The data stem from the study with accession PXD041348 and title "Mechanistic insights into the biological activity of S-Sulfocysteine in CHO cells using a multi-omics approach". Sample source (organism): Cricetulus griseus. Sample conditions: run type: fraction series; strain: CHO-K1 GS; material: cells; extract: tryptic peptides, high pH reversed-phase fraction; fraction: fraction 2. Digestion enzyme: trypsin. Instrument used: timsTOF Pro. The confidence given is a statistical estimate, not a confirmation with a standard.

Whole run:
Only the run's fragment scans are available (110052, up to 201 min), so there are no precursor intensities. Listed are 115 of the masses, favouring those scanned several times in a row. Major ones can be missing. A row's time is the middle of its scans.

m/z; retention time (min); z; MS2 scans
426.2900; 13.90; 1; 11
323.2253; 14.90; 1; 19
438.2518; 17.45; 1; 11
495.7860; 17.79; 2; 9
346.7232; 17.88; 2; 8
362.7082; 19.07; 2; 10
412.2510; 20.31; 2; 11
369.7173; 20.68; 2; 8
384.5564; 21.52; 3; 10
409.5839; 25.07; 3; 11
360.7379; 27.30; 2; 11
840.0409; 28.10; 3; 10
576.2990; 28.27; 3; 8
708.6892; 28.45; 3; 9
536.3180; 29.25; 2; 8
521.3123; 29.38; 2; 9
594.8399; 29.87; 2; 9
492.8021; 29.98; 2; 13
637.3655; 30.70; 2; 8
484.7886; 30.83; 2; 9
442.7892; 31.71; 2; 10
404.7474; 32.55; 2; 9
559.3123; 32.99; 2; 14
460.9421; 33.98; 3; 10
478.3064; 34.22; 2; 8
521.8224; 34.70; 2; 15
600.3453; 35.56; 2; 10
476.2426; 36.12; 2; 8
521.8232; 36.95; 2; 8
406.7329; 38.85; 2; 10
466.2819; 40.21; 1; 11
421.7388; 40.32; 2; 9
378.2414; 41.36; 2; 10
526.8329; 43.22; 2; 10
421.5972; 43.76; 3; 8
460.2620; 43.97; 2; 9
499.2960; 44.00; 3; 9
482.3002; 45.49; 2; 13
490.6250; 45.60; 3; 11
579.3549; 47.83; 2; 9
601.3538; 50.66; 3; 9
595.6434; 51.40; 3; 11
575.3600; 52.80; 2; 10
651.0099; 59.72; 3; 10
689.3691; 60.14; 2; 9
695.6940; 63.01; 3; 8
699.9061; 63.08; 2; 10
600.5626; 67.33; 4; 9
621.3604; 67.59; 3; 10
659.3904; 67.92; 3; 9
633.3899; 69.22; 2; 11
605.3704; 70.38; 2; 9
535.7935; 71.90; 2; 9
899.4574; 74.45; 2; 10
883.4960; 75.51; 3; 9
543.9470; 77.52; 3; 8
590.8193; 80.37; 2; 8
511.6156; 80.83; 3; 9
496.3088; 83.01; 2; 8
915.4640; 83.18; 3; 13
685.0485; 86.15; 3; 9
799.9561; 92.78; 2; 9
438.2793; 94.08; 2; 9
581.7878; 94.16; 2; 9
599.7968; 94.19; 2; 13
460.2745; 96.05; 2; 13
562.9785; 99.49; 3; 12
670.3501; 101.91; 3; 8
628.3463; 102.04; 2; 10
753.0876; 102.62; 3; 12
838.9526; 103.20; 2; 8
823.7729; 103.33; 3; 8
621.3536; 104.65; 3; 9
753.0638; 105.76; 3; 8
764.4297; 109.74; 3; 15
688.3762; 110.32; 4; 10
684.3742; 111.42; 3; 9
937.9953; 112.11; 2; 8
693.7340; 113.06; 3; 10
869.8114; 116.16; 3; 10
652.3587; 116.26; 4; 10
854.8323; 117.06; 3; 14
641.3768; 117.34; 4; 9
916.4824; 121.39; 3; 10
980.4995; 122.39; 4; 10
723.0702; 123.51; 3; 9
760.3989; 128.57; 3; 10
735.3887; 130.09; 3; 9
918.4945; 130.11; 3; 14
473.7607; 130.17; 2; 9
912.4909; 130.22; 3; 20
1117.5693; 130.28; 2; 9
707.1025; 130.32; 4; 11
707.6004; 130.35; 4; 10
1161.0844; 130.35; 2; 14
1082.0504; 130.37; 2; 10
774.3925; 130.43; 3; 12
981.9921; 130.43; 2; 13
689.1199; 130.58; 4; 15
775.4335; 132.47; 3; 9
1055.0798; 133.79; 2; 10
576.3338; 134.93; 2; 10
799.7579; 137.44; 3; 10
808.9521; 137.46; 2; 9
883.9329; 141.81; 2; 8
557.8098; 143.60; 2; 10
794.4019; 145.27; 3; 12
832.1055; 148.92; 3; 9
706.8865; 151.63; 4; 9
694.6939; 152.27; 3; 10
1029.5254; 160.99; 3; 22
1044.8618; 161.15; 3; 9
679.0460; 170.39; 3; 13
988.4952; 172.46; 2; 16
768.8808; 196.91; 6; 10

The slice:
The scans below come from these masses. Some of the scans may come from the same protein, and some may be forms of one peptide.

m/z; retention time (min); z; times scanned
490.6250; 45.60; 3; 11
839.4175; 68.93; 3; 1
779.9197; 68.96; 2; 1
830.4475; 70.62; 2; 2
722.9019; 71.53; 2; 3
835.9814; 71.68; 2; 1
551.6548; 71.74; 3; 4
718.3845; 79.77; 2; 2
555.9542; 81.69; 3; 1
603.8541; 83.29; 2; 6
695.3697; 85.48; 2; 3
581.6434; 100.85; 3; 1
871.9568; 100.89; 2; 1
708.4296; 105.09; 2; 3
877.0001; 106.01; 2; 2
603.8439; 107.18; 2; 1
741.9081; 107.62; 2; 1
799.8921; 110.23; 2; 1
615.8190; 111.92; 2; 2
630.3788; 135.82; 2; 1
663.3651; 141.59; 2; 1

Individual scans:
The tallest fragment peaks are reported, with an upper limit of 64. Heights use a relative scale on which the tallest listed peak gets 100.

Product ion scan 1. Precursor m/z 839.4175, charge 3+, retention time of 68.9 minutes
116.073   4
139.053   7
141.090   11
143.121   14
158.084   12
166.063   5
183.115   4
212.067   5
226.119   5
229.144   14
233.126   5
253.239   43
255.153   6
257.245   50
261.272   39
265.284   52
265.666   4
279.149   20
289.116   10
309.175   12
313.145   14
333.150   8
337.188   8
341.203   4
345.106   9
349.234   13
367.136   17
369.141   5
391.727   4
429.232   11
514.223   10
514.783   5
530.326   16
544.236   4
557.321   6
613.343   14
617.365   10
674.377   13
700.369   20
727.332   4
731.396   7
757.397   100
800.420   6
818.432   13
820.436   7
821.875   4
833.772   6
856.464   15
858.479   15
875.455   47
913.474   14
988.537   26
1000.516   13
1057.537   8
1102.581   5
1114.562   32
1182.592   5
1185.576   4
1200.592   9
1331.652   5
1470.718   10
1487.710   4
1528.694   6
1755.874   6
Likeliest peptide: (+304.21)-PQSGGSGLGGDGGAGGSGVGSGGGVAPR (confidence 99%)
From: Methyl-CpG binding domain protein 2 (A0A8C2ML65)
Assigned peaks: int SGGS at 289.116; b2 at 530.326; y7 at 613.343; b3 at 617.365; b4 at 674.377; y8 at 700.369; y19-H2O(2+) at 727.332; b5 at 731.396; y9 at 757.397; b6-H2O at 800.420; b6 at 818.432; y10 at 856.464; b7 at 875.455; y11 at 913.474; b8 at 988.537; y12 at 1000.516; y13 at 1057.537; b10 at 1102.581; y14 at 1114.562; b11-NH3 at 1200.592; b13 at 1331.652; y20 at 1528.694

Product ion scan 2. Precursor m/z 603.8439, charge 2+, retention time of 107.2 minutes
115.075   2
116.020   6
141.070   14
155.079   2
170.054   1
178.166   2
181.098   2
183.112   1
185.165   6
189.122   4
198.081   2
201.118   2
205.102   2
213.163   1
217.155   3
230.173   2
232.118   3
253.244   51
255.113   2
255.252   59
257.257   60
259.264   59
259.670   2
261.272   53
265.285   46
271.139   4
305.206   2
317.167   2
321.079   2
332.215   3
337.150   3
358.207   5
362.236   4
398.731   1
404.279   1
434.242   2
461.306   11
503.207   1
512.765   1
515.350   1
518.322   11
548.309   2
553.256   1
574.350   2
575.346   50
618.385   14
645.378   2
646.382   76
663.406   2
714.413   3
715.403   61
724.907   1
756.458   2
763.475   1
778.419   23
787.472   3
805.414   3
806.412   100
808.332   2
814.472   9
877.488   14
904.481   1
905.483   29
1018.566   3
Likeliest peptide: (+304.21)-GVGGAC(+57.02)VLVA (confidence 99%)
From: Large ribosomal subunit protein uL15 (Rpl27a, A0A8C2MJ85)
Assigned peaks: y2 at 189.122; b1 at 362.236; b2 at 461.306; b3 at 518.322; b4 at 575.346; a5 at 618.385; b5 at 646.382; a6 at 778.419; b6 at 806.412; a7 at 877.488; b7 at 905.483; b8 at 1018.566

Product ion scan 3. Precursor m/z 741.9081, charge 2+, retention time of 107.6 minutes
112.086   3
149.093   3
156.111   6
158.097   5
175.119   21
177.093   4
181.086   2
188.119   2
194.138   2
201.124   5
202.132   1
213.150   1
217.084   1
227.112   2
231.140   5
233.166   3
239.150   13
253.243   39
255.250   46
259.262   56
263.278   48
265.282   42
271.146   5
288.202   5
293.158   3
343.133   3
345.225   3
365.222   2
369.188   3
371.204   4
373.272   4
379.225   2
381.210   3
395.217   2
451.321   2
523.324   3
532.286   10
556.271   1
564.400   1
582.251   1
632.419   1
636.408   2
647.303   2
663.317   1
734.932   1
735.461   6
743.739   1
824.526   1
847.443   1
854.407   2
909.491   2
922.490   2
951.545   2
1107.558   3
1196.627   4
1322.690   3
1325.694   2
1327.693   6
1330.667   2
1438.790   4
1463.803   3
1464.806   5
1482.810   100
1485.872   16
Likeliest peptide: (+304.21)-AFIVTDEDIR (confidence 90%)
From: Methyl-CpG binding domain protein 2 (A0A8C2ML65)
Assigned peaks: imm(R-NH3) at 112.086; y1 at 175.119; y2 at 288.202; b2 at 523.324; b3 at 636.408; y5 at 647.303; b4 at 735.461; b6 at 951.545; y9 at 1107.558; prec at 1482.810

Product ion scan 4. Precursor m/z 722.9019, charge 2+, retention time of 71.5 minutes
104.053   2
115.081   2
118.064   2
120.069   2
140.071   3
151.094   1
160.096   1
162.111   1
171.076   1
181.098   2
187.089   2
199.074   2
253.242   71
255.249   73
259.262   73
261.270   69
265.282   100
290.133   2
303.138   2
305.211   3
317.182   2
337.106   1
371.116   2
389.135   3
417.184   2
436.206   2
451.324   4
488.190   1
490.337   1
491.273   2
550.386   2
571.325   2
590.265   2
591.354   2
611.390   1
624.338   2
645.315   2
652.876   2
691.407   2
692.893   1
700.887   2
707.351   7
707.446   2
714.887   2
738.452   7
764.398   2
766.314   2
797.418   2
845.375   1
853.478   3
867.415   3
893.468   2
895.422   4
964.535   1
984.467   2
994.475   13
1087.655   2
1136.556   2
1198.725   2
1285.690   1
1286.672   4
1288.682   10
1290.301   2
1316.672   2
Likeliest peptide: (+304.21)-ADTDGMVK(+304.21) (confidence 55%)
From: Dihydrolipoyl dehydrogenase, mitochondrial (DLD, Q8CIZ7), if the peptide is right
Assigned peaks: imm(M) at 104.053; y1 at 451.324; b2 at 491.273; y2 at 550.386; b4 at 707.351; y4 at 738.452; y5 at 853.478; a6 at 867.415; b6 at 895.422; b7 at 994.475

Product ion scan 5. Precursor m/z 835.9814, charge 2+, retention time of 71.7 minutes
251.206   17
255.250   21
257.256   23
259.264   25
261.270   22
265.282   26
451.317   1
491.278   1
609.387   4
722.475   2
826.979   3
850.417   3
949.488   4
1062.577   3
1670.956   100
Likeliest peptide: (+304.21)-ADGSSQVIGTK(+304.21) (confidence 90%)
From: Dihydrolipoyl dehydrogenase, mitochondrial (DLD, Q8CIZ7)
Assigned peaks: y1 at 451.317; b2 at 491.278; y3 at 609.387; y4 at 722.475; prec-H2O(2+) at 826.979; b6 at 850.417; b7 at 949.488; b8 at 1062.577; prec at 1670.956

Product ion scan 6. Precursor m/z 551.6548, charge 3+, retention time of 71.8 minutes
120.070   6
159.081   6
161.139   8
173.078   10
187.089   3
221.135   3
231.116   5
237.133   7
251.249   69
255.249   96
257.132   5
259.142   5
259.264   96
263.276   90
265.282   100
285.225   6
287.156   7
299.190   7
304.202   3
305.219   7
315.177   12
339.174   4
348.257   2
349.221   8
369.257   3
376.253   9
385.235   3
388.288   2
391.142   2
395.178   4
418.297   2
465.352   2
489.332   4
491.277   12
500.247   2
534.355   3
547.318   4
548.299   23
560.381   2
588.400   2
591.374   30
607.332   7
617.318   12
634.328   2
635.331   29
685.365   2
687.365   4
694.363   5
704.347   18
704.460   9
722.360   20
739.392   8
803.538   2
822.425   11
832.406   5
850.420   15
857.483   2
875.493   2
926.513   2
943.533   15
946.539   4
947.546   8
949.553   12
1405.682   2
Relative to scan 5, this peptide measures about 18.01 Da lighter. Shared peaks include scan 5's b2 and b6. Shifted by that mass: that scan's y3 to 591.374, y4 to 704.460.
Likeliest peptide: (+304.21)-ADGSSQVIGT(-18.01)K(+304.21) (confidence 90%)
From: Dihydrolipoyl dehydrogenase, mitochondrial (DLD, Q8CIZ7)
Assigned peaks: a1 at 348.257; b1 at 376.253; b2 at 491.277; y2 at 534.355; b3 at 548.299; y3 at 591.374; a4 at 607.332; b4-H2O at 617.318; b4 at 635.331; a5 at 694.363; b5-H2O at 704.347; y4 at 704.460; b5 at 722.360; a6 at 822.425; b6-H2O at 832.406; b6 at 850.420

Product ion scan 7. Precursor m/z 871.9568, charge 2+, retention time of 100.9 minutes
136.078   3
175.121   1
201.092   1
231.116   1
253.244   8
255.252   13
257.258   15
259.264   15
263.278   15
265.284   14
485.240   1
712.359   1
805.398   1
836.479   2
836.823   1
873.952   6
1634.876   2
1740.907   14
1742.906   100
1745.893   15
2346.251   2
Likeliest peptide: (+304.21)-IELYDC(+57.02)QQITR (confidence 60%)
From: F-box/LRR-repeat protein 20 (LOC100767550, A0A9J7G936), if the peptide is right
Assigned peaks: imm(Y) at 136.078; y1 at 175.121; y6 at 805.398; prec at 1742.906

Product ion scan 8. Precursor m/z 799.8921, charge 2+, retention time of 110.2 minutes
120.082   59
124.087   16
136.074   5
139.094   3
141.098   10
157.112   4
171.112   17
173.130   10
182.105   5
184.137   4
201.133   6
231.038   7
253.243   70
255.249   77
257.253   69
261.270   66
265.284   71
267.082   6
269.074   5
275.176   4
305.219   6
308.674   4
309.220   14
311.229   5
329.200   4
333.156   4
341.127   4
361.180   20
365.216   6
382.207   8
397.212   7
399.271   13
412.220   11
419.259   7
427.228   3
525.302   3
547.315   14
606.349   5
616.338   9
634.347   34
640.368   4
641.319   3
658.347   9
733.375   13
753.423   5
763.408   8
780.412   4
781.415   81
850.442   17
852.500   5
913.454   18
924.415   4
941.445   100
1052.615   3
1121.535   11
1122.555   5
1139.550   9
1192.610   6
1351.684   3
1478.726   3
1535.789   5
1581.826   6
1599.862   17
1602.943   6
Likeliest peptide: (+304.21)-NQSFC(+57.02)PTVNLD (confidence 99%)
From: Large ribosomal subunit protein uL15 (Rpl27a, A0A8C2MJ85)
Assigned peaks: imm(F) at 120.082; int PTVN at 412.220; b1 at 419.259; int PTVNL at 525.302; b2 at 547.315; a3 at 606.349; b3-H2O at 616.338; b3 at 634.347; y6-NH3 at 641.319; a4 at 753.423; b4-H2O at 763.408; b4 at 781.415; a5 at 913.454; b5-NH3 at 924.415; b5 at 941.445; b7-H2O at 1121.535; b7 at 1139.550

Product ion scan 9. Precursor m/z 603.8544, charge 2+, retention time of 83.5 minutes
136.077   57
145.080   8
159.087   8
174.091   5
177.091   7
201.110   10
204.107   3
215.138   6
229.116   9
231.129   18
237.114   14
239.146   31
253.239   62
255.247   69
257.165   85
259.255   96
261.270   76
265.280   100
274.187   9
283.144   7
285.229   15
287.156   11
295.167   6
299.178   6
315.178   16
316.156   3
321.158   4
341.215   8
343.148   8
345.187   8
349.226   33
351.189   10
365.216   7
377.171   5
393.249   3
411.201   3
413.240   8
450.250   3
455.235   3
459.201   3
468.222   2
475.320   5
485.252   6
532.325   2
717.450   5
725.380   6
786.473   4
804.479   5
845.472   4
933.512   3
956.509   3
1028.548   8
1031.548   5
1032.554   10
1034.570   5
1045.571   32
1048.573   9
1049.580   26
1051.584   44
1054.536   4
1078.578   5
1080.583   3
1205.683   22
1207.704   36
Likeliest peptide: (+304.21)-GIELSEVR (confidence 90%)
From: Dihydrolipoyl dehydrogenase, mitochondrial (DLD, Q8CIZ7)
Assigned peaks: y2 at 274.187; b2 at 475.320; b4 at 717.450; b5-H2O at 786.473; b5 at 804.479; y7 at 845.472; b6 at 933.512

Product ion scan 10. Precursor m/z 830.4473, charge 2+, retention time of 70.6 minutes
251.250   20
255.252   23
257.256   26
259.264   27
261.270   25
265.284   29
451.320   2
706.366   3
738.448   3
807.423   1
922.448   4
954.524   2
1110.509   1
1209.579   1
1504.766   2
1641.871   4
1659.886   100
Likeliest peptide: (+304.21)-TNADTDGMVK(+304.21) (confidence 90%)
From: Dihydrolipoyl dehydrogenase, mitochondrial (DLD, Q8CIZ7)
Assigned peaks: y1 at 451.320; b4 at 706.366; y4 at 738.448; b5 at 807.423; b6 at 922.448; y6 at 954.524; b8 at 1110.509; b9 at 1209.579; prec at 1659.886

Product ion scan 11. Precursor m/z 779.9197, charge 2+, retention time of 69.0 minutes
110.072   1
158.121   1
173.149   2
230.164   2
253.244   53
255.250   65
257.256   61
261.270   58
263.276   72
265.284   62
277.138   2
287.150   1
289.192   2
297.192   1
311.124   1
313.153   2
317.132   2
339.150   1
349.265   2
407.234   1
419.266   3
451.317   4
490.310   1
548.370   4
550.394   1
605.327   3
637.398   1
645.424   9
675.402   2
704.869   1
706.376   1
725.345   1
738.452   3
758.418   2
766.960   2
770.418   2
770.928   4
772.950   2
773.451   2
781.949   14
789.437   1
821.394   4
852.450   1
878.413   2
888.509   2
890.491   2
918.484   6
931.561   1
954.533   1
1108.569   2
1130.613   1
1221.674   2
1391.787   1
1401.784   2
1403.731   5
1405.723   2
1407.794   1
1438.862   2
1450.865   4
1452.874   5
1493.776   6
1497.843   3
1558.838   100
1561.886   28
Against scan 10, the neutral mass is about 101.06 Da lighter. Recurring here: scan 10's y1, y4 and y6. Shifted by that mass: scan 10's b5 to 706.376 (b4 here), b6 to 821.394 (b5 here).
Likeliest peptide: (+304.21)-NADTDGMVK(+304.21) (confidence 65%)
From: Dihydrolipoyl dehydrogenase, mitochondrial (DLD, Q8CIZ7), if the peptide is right
Assigned peaks: b1 at 419.266; y1 at 451.317; y2 at 550.394; b3 at 605.327; b4 at 706.376; y4 at 738.452; prec-H2O(2+) at 770.928; b5 at 821.394; b6 at 878.413; y6 at 954.533; prec at 1558.838

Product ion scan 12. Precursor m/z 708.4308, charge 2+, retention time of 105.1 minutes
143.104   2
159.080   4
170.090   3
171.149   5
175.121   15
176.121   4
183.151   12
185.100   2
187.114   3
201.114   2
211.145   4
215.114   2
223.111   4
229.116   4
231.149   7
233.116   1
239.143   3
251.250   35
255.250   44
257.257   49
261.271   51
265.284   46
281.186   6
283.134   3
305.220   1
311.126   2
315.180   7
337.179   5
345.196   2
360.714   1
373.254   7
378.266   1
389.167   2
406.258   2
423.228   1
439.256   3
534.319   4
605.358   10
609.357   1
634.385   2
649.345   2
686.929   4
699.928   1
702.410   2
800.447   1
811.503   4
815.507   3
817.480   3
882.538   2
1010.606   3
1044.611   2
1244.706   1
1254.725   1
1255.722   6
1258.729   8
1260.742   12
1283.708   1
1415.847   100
Likeliest peptide: (+304.21)-TGAAPIIDVVR (confidence 90%)
From: Large ribosomal subunit protein uL15 (Rpl27a, A0A8C2MJ85)
Assigned peaks: y1 at 175.121; y3 at 373.254; a1 at 378.266; b1 at 406.258; b3 at 534.319; b4 at 605.358; prec-NH3(2+) at 699.928; b5 at 702.410; y7 at 811.503; b6 at 815.507; y8 at 882.538; y10 at 1010.606; prec at 1415.847

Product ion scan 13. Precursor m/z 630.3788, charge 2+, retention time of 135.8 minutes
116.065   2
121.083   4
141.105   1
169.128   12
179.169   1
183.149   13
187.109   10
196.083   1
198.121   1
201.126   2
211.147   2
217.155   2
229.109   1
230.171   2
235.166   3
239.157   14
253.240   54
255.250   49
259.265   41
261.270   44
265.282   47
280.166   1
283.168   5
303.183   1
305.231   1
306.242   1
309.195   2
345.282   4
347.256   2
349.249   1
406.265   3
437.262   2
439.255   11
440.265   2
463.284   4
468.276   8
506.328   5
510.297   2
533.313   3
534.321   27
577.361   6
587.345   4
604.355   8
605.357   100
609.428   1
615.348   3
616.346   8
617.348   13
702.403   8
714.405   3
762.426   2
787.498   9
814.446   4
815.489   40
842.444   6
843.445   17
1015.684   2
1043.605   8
Relative to scan 12, the neutral mass is about 156.10 Da lighter. Shared peaks include scan 12's b1, b3, b4 and b6. Moved by the same mass: that scan's y3 to 217.155 (y2 here).
Likeliest peptide: (+304.21)-TGAAPIIDVV (confidence 99%)
From: Large ribosomal subunit protein uL15 (Rpl27a, A0A8C2MJ85)
Assigned peaks: y2 at 217.155; b1 at 406.265; int PIID at 439.255; b2 at 463.284; a3 at 506.328; b3 at 534.321; a4 at 577.361; b4-H2O at 587.345; b4 at 605.357; a6 at 787.498; b6 at 815.489; b8 at 1043.605

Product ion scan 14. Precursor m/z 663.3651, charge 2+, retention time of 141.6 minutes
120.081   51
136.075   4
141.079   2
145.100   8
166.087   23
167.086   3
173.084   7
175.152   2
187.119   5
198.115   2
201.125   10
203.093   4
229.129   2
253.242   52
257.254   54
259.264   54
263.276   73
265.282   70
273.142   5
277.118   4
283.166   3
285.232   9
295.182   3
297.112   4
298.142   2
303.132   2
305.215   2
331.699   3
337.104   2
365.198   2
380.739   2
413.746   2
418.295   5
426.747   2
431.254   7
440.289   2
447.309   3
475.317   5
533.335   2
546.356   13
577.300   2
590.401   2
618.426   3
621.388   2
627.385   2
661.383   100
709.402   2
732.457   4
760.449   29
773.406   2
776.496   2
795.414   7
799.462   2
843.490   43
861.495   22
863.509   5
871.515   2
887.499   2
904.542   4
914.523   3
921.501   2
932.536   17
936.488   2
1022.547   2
Likeliest peptide: (+304.21)-LGADVTAVEF (confidence 99%)
From: Dihydrolipoyl dehydrogenase, mitochondrial (DLD, Q8CIZ7)
Assigned peaks: imm(F) at 120.081; y1 at 166.087; y2-H2O at 277.118; intact tag at 305.215; b1 at 418.295; b2 at 475.317; b3 at 546.356; b4 at 661.383; a5 at 732.457; b5 at 760.449; b6-H2O at 843.490; b6 at 861.495; a7 at 904.542; b7-H2O at 914.523; b7 at 932.536

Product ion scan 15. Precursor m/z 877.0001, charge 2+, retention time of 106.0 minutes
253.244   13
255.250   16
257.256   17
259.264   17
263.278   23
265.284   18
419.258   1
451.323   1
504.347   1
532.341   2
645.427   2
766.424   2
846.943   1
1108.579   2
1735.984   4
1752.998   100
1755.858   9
Likeliest peptide: (+304.21)-NLLSLDFDRVTR (confidence 80%)
From: Teneurin-4 (Tenm4, A0A8C2MZL8), if the peptide is right
Assigned peaks: b1 at 419.258; a2 at 504.347; b2 at 532.341; b3 at 645.427; y9 at 1108.579; prec at 1752.998

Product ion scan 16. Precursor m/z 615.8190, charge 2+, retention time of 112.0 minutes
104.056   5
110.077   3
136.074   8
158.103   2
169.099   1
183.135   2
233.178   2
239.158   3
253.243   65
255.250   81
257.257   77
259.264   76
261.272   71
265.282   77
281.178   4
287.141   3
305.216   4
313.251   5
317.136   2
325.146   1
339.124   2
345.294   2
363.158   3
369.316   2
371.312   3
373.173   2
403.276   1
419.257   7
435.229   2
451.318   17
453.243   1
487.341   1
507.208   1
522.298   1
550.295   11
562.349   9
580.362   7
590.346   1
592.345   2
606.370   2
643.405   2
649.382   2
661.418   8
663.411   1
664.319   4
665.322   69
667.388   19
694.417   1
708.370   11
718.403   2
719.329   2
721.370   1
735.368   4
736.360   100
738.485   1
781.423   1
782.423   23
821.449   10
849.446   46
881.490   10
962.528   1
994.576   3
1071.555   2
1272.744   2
Likeliest peptide: unidentified
Some peaks fit a peptide that may have been co-isolated: (+304.21)-NMDAIIVDSEK(+304.21), charge 3, m/z 615.01; its peaks: y1 at 451.318; b2 at 550.295; y2 at 580.362; b3 at 665.322; b4 at 736.360; y4 at 782.423; b5 at 849.446; y5 at 881.490; b6 at 962.528; y6 at 994.576

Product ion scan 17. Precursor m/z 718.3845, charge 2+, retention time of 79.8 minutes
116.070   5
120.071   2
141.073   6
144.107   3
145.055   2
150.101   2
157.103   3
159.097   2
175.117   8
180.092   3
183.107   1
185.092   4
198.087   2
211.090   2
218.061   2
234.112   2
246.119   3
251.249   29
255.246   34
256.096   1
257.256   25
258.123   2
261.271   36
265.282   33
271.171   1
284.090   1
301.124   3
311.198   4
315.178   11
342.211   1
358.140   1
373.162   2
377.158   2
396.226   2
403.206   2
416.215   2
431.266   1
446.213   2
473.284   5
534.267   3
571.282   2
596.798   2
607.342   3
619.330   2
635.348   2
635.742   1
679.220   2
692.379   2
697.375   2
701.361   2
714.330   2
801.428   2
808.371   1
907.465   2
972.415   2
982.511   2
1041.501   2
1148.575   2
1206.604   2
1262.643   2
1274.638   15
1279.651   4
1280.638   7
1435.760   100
Likeliest peptide: (+304.21)-GC(+57.02)LGVGDNALR (confidence 90%)
From: F-box/LRR-repeat protein 20 (LOC100767550, A0A9J7G936)
Assigned peaks: y1 at 175.117; y3-NH3 at 342.211; y4 at 473.284; y5-NH3 at 571.282; b3 at 635.348; b4 at 692.379; y8 at 801.428; b9 at 1148.575

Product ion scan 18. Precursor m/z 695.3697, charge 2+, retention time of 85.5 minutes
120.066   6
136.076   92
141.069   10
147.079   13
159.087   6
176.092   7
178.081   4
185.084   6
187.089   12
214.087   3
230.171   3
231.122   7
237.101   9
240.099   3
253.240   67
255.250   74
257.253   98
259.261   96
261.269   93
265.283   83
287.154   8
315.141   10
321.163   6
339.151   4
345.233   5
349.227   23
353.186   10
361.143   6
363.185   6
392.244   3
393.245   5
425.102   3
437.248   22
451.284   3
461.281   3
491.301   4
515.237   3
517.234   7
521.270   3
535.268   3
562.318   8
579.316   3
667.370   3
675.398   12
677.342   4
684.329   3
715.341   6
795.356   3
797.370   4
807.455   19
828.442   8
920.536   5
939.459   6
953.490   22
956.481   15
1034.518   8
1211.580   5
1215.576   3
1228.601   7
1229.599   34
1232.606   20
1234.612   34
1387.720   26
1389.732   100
Likeliest peptide: (+304.21)-EQIYDVYR (confidence 90%)
From: Eukaryotic initiation factor 4A-III (Eif4a3, A0A8C2QNE7)
Assigned peaks: imm(Y) at 136.076; y3 at 437.248; b2 at 562.318; b3 at 675.398; y5 at 715.341; y7-NH3 at 939.459; b5 at 953.490; y7 at 956.481; prec at 1389.732

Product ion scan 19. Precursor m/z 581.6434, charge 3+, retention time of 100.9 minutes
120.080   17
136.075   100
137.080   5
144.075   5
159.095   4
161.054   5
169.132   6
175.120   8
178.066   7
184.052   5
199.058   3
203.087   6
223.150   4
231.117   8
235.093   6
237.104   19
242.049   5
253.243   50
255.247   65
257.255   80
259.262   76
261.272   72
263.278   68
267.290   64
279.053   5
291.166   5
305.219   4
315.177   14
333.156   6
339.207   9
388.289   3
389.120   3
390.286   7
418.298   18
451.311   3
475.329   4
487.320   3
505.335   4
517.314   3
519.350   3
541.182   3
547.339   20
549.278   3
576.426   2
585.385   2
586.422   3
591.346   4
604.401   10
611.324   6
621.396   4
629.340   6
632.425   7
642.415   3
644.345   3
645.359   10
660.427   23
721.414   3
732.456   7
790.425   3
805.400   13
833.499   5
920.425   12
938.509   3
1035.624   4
Likeliest peptide: (+304.21)-IELYDC(+57.02)QQITR (confidence 99%)
From: F-box/LRR-repeat protein 20 (LOC100767550, A0A9J7G936)
Assigned peaks: imm(Y) at 136.075; imm(Y)+i at 137.080; y1 at 175.120; b1 at 418.298; y4 at 517.314; a2 at 519.350; b2 at 547.339; a3 at 632.425; b3-H2O at 642.415; y5 at 645.359; b3 at 660.427; y6 at 805.400; y7 at 920.425; b5 at 938.509

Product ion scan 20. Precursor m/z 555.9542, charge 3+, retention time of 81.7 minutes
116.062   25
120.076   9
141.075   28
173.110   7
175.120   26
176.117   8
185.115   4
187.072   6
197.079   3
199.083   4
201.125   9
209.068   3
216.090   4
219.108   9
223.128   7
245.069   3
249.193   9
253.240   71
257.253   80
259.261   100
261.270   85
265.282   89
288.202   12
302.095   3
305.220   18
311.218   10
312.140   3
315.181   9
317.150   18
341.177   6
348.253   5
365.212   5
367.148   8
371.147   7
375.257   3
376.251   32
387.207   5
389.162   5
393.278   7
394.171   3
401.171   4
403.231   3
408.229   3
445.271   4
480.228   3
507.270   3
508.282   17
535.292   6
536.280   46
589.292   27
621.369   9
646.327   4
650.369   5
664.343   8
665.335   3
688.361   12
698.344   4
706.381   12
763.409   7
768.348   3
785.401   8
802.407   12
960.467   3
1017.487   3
Likeliest peptide: (+304.21)-AC(+57.02)IGGTNVGEDIR (confidence 99%)
From: Eukaryotic initiation factor 4A-III (Eif4a3, A0A8C2QNE7)
Assigned peaks: y1 at 175.120; y2 at 288.202; int GED at 302.095; a1 at 348.253; b1 at 376.251; y3 at 403.231; a2 at 508.282; b2 at 536.280; y5 at 589.292; a3 at 621.369; y6 at 688.361; b4 at 706.381; b5 at 763.409; y7 at 802.407; y9 at 960.467; y10 at 1017.487

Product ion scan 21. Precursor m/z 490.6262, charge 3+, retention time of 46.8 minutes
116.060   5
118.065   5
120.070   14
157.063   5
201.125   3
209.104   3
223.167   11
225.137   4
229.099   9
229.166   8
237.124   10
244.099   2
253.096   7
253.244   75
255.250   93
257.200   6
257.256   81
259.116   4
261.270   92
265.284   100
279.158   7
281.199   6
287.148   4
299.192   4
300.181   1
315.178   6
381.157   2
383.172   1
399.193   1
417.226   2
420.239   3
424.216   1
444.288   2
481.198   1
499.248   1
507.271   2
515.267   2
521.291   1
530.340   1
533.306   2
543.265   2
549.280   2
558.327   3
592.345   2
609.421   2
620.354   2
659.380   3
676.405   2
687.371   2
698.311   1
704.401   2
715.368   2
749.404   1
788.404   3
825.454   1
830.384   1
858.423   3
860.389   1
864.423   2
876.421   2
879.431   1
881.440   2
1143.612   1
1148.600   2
Likeliest peptide: no reliable match

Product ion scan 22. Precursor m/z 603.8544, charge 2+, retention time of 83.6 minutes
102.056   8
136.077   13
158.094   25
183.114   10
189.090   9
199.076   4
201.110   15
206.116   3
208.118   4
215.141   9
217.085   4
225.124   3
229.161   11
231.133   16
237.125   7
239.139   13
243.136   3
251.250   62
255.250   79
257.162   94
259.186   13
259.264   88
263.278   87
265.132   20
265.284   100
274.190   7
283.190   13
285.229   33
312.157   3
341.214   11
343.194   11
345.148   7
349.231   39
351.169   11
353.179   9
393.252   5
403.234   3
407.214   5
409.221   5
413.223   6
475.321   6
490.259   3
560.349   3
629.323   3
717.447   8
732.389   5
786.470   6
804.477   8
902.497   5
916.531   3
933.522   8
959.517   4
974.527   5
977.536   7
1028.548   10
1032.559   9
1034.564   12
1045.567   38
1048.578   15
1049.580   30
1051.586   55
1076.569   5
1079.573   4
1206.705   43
Same precursor as scan 9 and at about the same time. The peaks in common include that scan's b2, b4, b5, b6 and y2.
Likeliest peptide: (+304.21)-GIELSEVR (confidence 95%)
From: Dihydrolipoyl dehydrogenase, mitochondrial (DLD, Q8CIZ7)
Assigned peaks: imm(E) at 102.056; y1-NH3 at 158.094; y4-NH3(2+) at 237.125; y2-NH3 at 257.162; y2 at 274.190; y3 at 403.234; b2 at 475.321; y4 at 490.259; b4 at 717.447; y6 at 732.389; b5-H2O at 786.470; b5 at 804.477; b6 at 933.522; prec at 1206.705

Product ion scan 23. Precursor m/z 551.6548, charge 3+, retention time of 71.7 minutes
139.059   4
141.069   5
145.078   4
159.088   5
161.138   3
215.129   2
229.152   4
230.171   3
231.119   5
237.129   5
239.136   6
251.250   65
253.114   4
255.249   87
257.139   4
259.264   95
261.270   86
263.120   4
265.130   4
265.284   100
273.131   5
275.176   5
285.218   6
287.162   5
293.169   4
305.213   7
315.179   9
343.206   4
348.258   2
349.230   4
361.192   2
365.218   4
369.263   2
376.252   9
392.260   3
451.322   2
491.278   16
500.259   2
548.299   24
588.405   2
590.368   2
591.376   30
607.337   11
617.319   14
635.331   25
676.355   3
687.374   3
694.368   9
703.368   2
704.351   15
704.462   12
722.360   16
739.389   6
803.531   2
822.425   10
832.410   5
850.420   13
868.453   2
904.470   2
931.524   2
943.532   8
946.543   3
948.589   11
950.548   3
The same precursor as scan 6 and at about the same time. Recurring here: that scan's b1, b2, b3, b4, b5, b6, y3 and y4.
Likeliest peptide: (+304.21)-ADGSSQVIGT(-18.01)K(+304.21) (confidence 90%)
From: Dihydrolipoyl dehydrogenase, mitochondrial (DLD, Q8CIZ7)
Assigned peaks: intact tag at 305.213; a1 at 348.258; b1 at 376.252; y1 at 451.322; b2 at 491.278; b3 at 548.299; y3 at 591.376; a4 at 607.337; b4-H2O at 617.319; b4 at 635.331; a5 at 694.368; b5-H2O at 704.351; y4 at 704.462; b5 at 722.360; y5 at 803.531; a6 at 822.425; b6-H2O at 832.410; b6 at 850.420

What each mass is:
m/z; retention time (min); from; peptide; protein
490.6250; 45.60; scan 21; no label; -
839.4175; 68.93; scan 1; (+304.21)-PQSGGSGLGGDGGAGGSGVGSGGGVAPR; Methyl-CpG binding domain protein 2 (A0A8C2ML65)
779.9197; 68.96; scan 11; (+304.21)-NADTDGMVK(+304.21) (uncertain); DLD, if the peptide is right
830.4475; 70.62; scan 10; (+304.21)-TNADTDGMVK(+304.21); DLD
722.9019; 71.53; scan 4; (+304.21)-ADTDGMVK(+304.21) (uncertain); DLD, if the peptide is right
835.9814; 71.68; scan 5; (+304.21)-ADGSSQVIGTK(+304.21); DLD
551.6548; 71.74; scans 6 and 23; (+304.21)-ADGSSQVIGT(-18.01)K(+304.21); DLD
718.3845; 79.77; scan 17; (+304.21)-GC(+57.02)LGVGDNALR; F-box/LRR-repeat protein 20 (A0A9J7G936)
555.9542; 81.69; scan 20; (+304.21)-AC(+57.02)IGGTNVGEDIR; Eif4a3
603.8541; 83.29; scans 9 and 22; (+304.21)-GIELSEVR; DLD
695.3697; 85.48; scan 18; (+304.21)-EQIYDVYR; Eif4a3
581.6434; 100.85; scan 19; (+304.21)-IELYDC(+57.02)QQITR; F-box/LRR-repeat protein 20 (A0A9J7G936)
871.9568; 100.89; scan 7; (+304.21)-IELYDC(+57.02)QQITR (uncertain); F-box/LRR-repeat protein 20 (A0A9J7G936), if the peptide is right
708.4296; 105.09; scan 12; (+304.21)-TGAAPIIDVVR; Rpl27a
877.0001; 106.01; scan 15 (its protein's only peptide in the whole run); (+304.21)-NLLSLDFDRVTR (uncertain); Tenm4, if the peptide is right (rests on one peptide)
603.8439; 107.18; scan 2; (+304.21)-GVGGAC(+57.02)VLVA; Rpl27a
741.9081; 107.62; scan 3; (+304.21)-AFIVTDEDIR; Methyl-CpG binding domain protein 2 (A0A8C2ML65)
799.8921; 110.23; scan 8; (+304.21)-NQSFC(+57.02)PTVNLD; Rpl27a
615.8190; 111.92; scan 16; no label; -
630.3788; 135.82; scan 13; (+304.21)-TGAAPIIDVV; Rpl27a
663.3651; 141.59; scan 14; (+304.21)-LGADVTAVEF; DLD

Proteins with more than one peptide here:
- Scans 1 and 3: 2 peptides of Methyl-CpG binding domain protein 2 (A0A8C2ML65). These scans cover residues 97-124 and 362-371 of its 412 residues.
- Scans 2, 8, 12 and 13: 4 peptides of Large ribosomal subunit protein uL15 (Rpl27a, A0A8C2MJ85). These scans cover residues 68-78, 97-107 and 141-150 of its 150 residues.
- Scans 5, 6, 9, 10, 14, 22 and 23: 4 peptides of Dihydrolipoyl dehydrogenase, mitochondrial (DLD, Q8CIZ7). These scans cover residues 110-117, 167-177, 235-244 and 431-440 of its 509 residues. Scans 4 and 11 may belong here too.
- Scans 17 and 19: 2 peptides of F-box/LRR-repeat protein 20 (LOC100767550, A0A9J7G936). These scans cover residues 116-126 and 400-410 of its 452 residues. Scan 7 may belong here too.
- Scans 18 and 20: 2 peptides of Eukaryotic initiation factor 4A-III (Eif4a3, A0A8C2QNE7). These scans cover residues 139-151 and 199-206 of its 411 residues.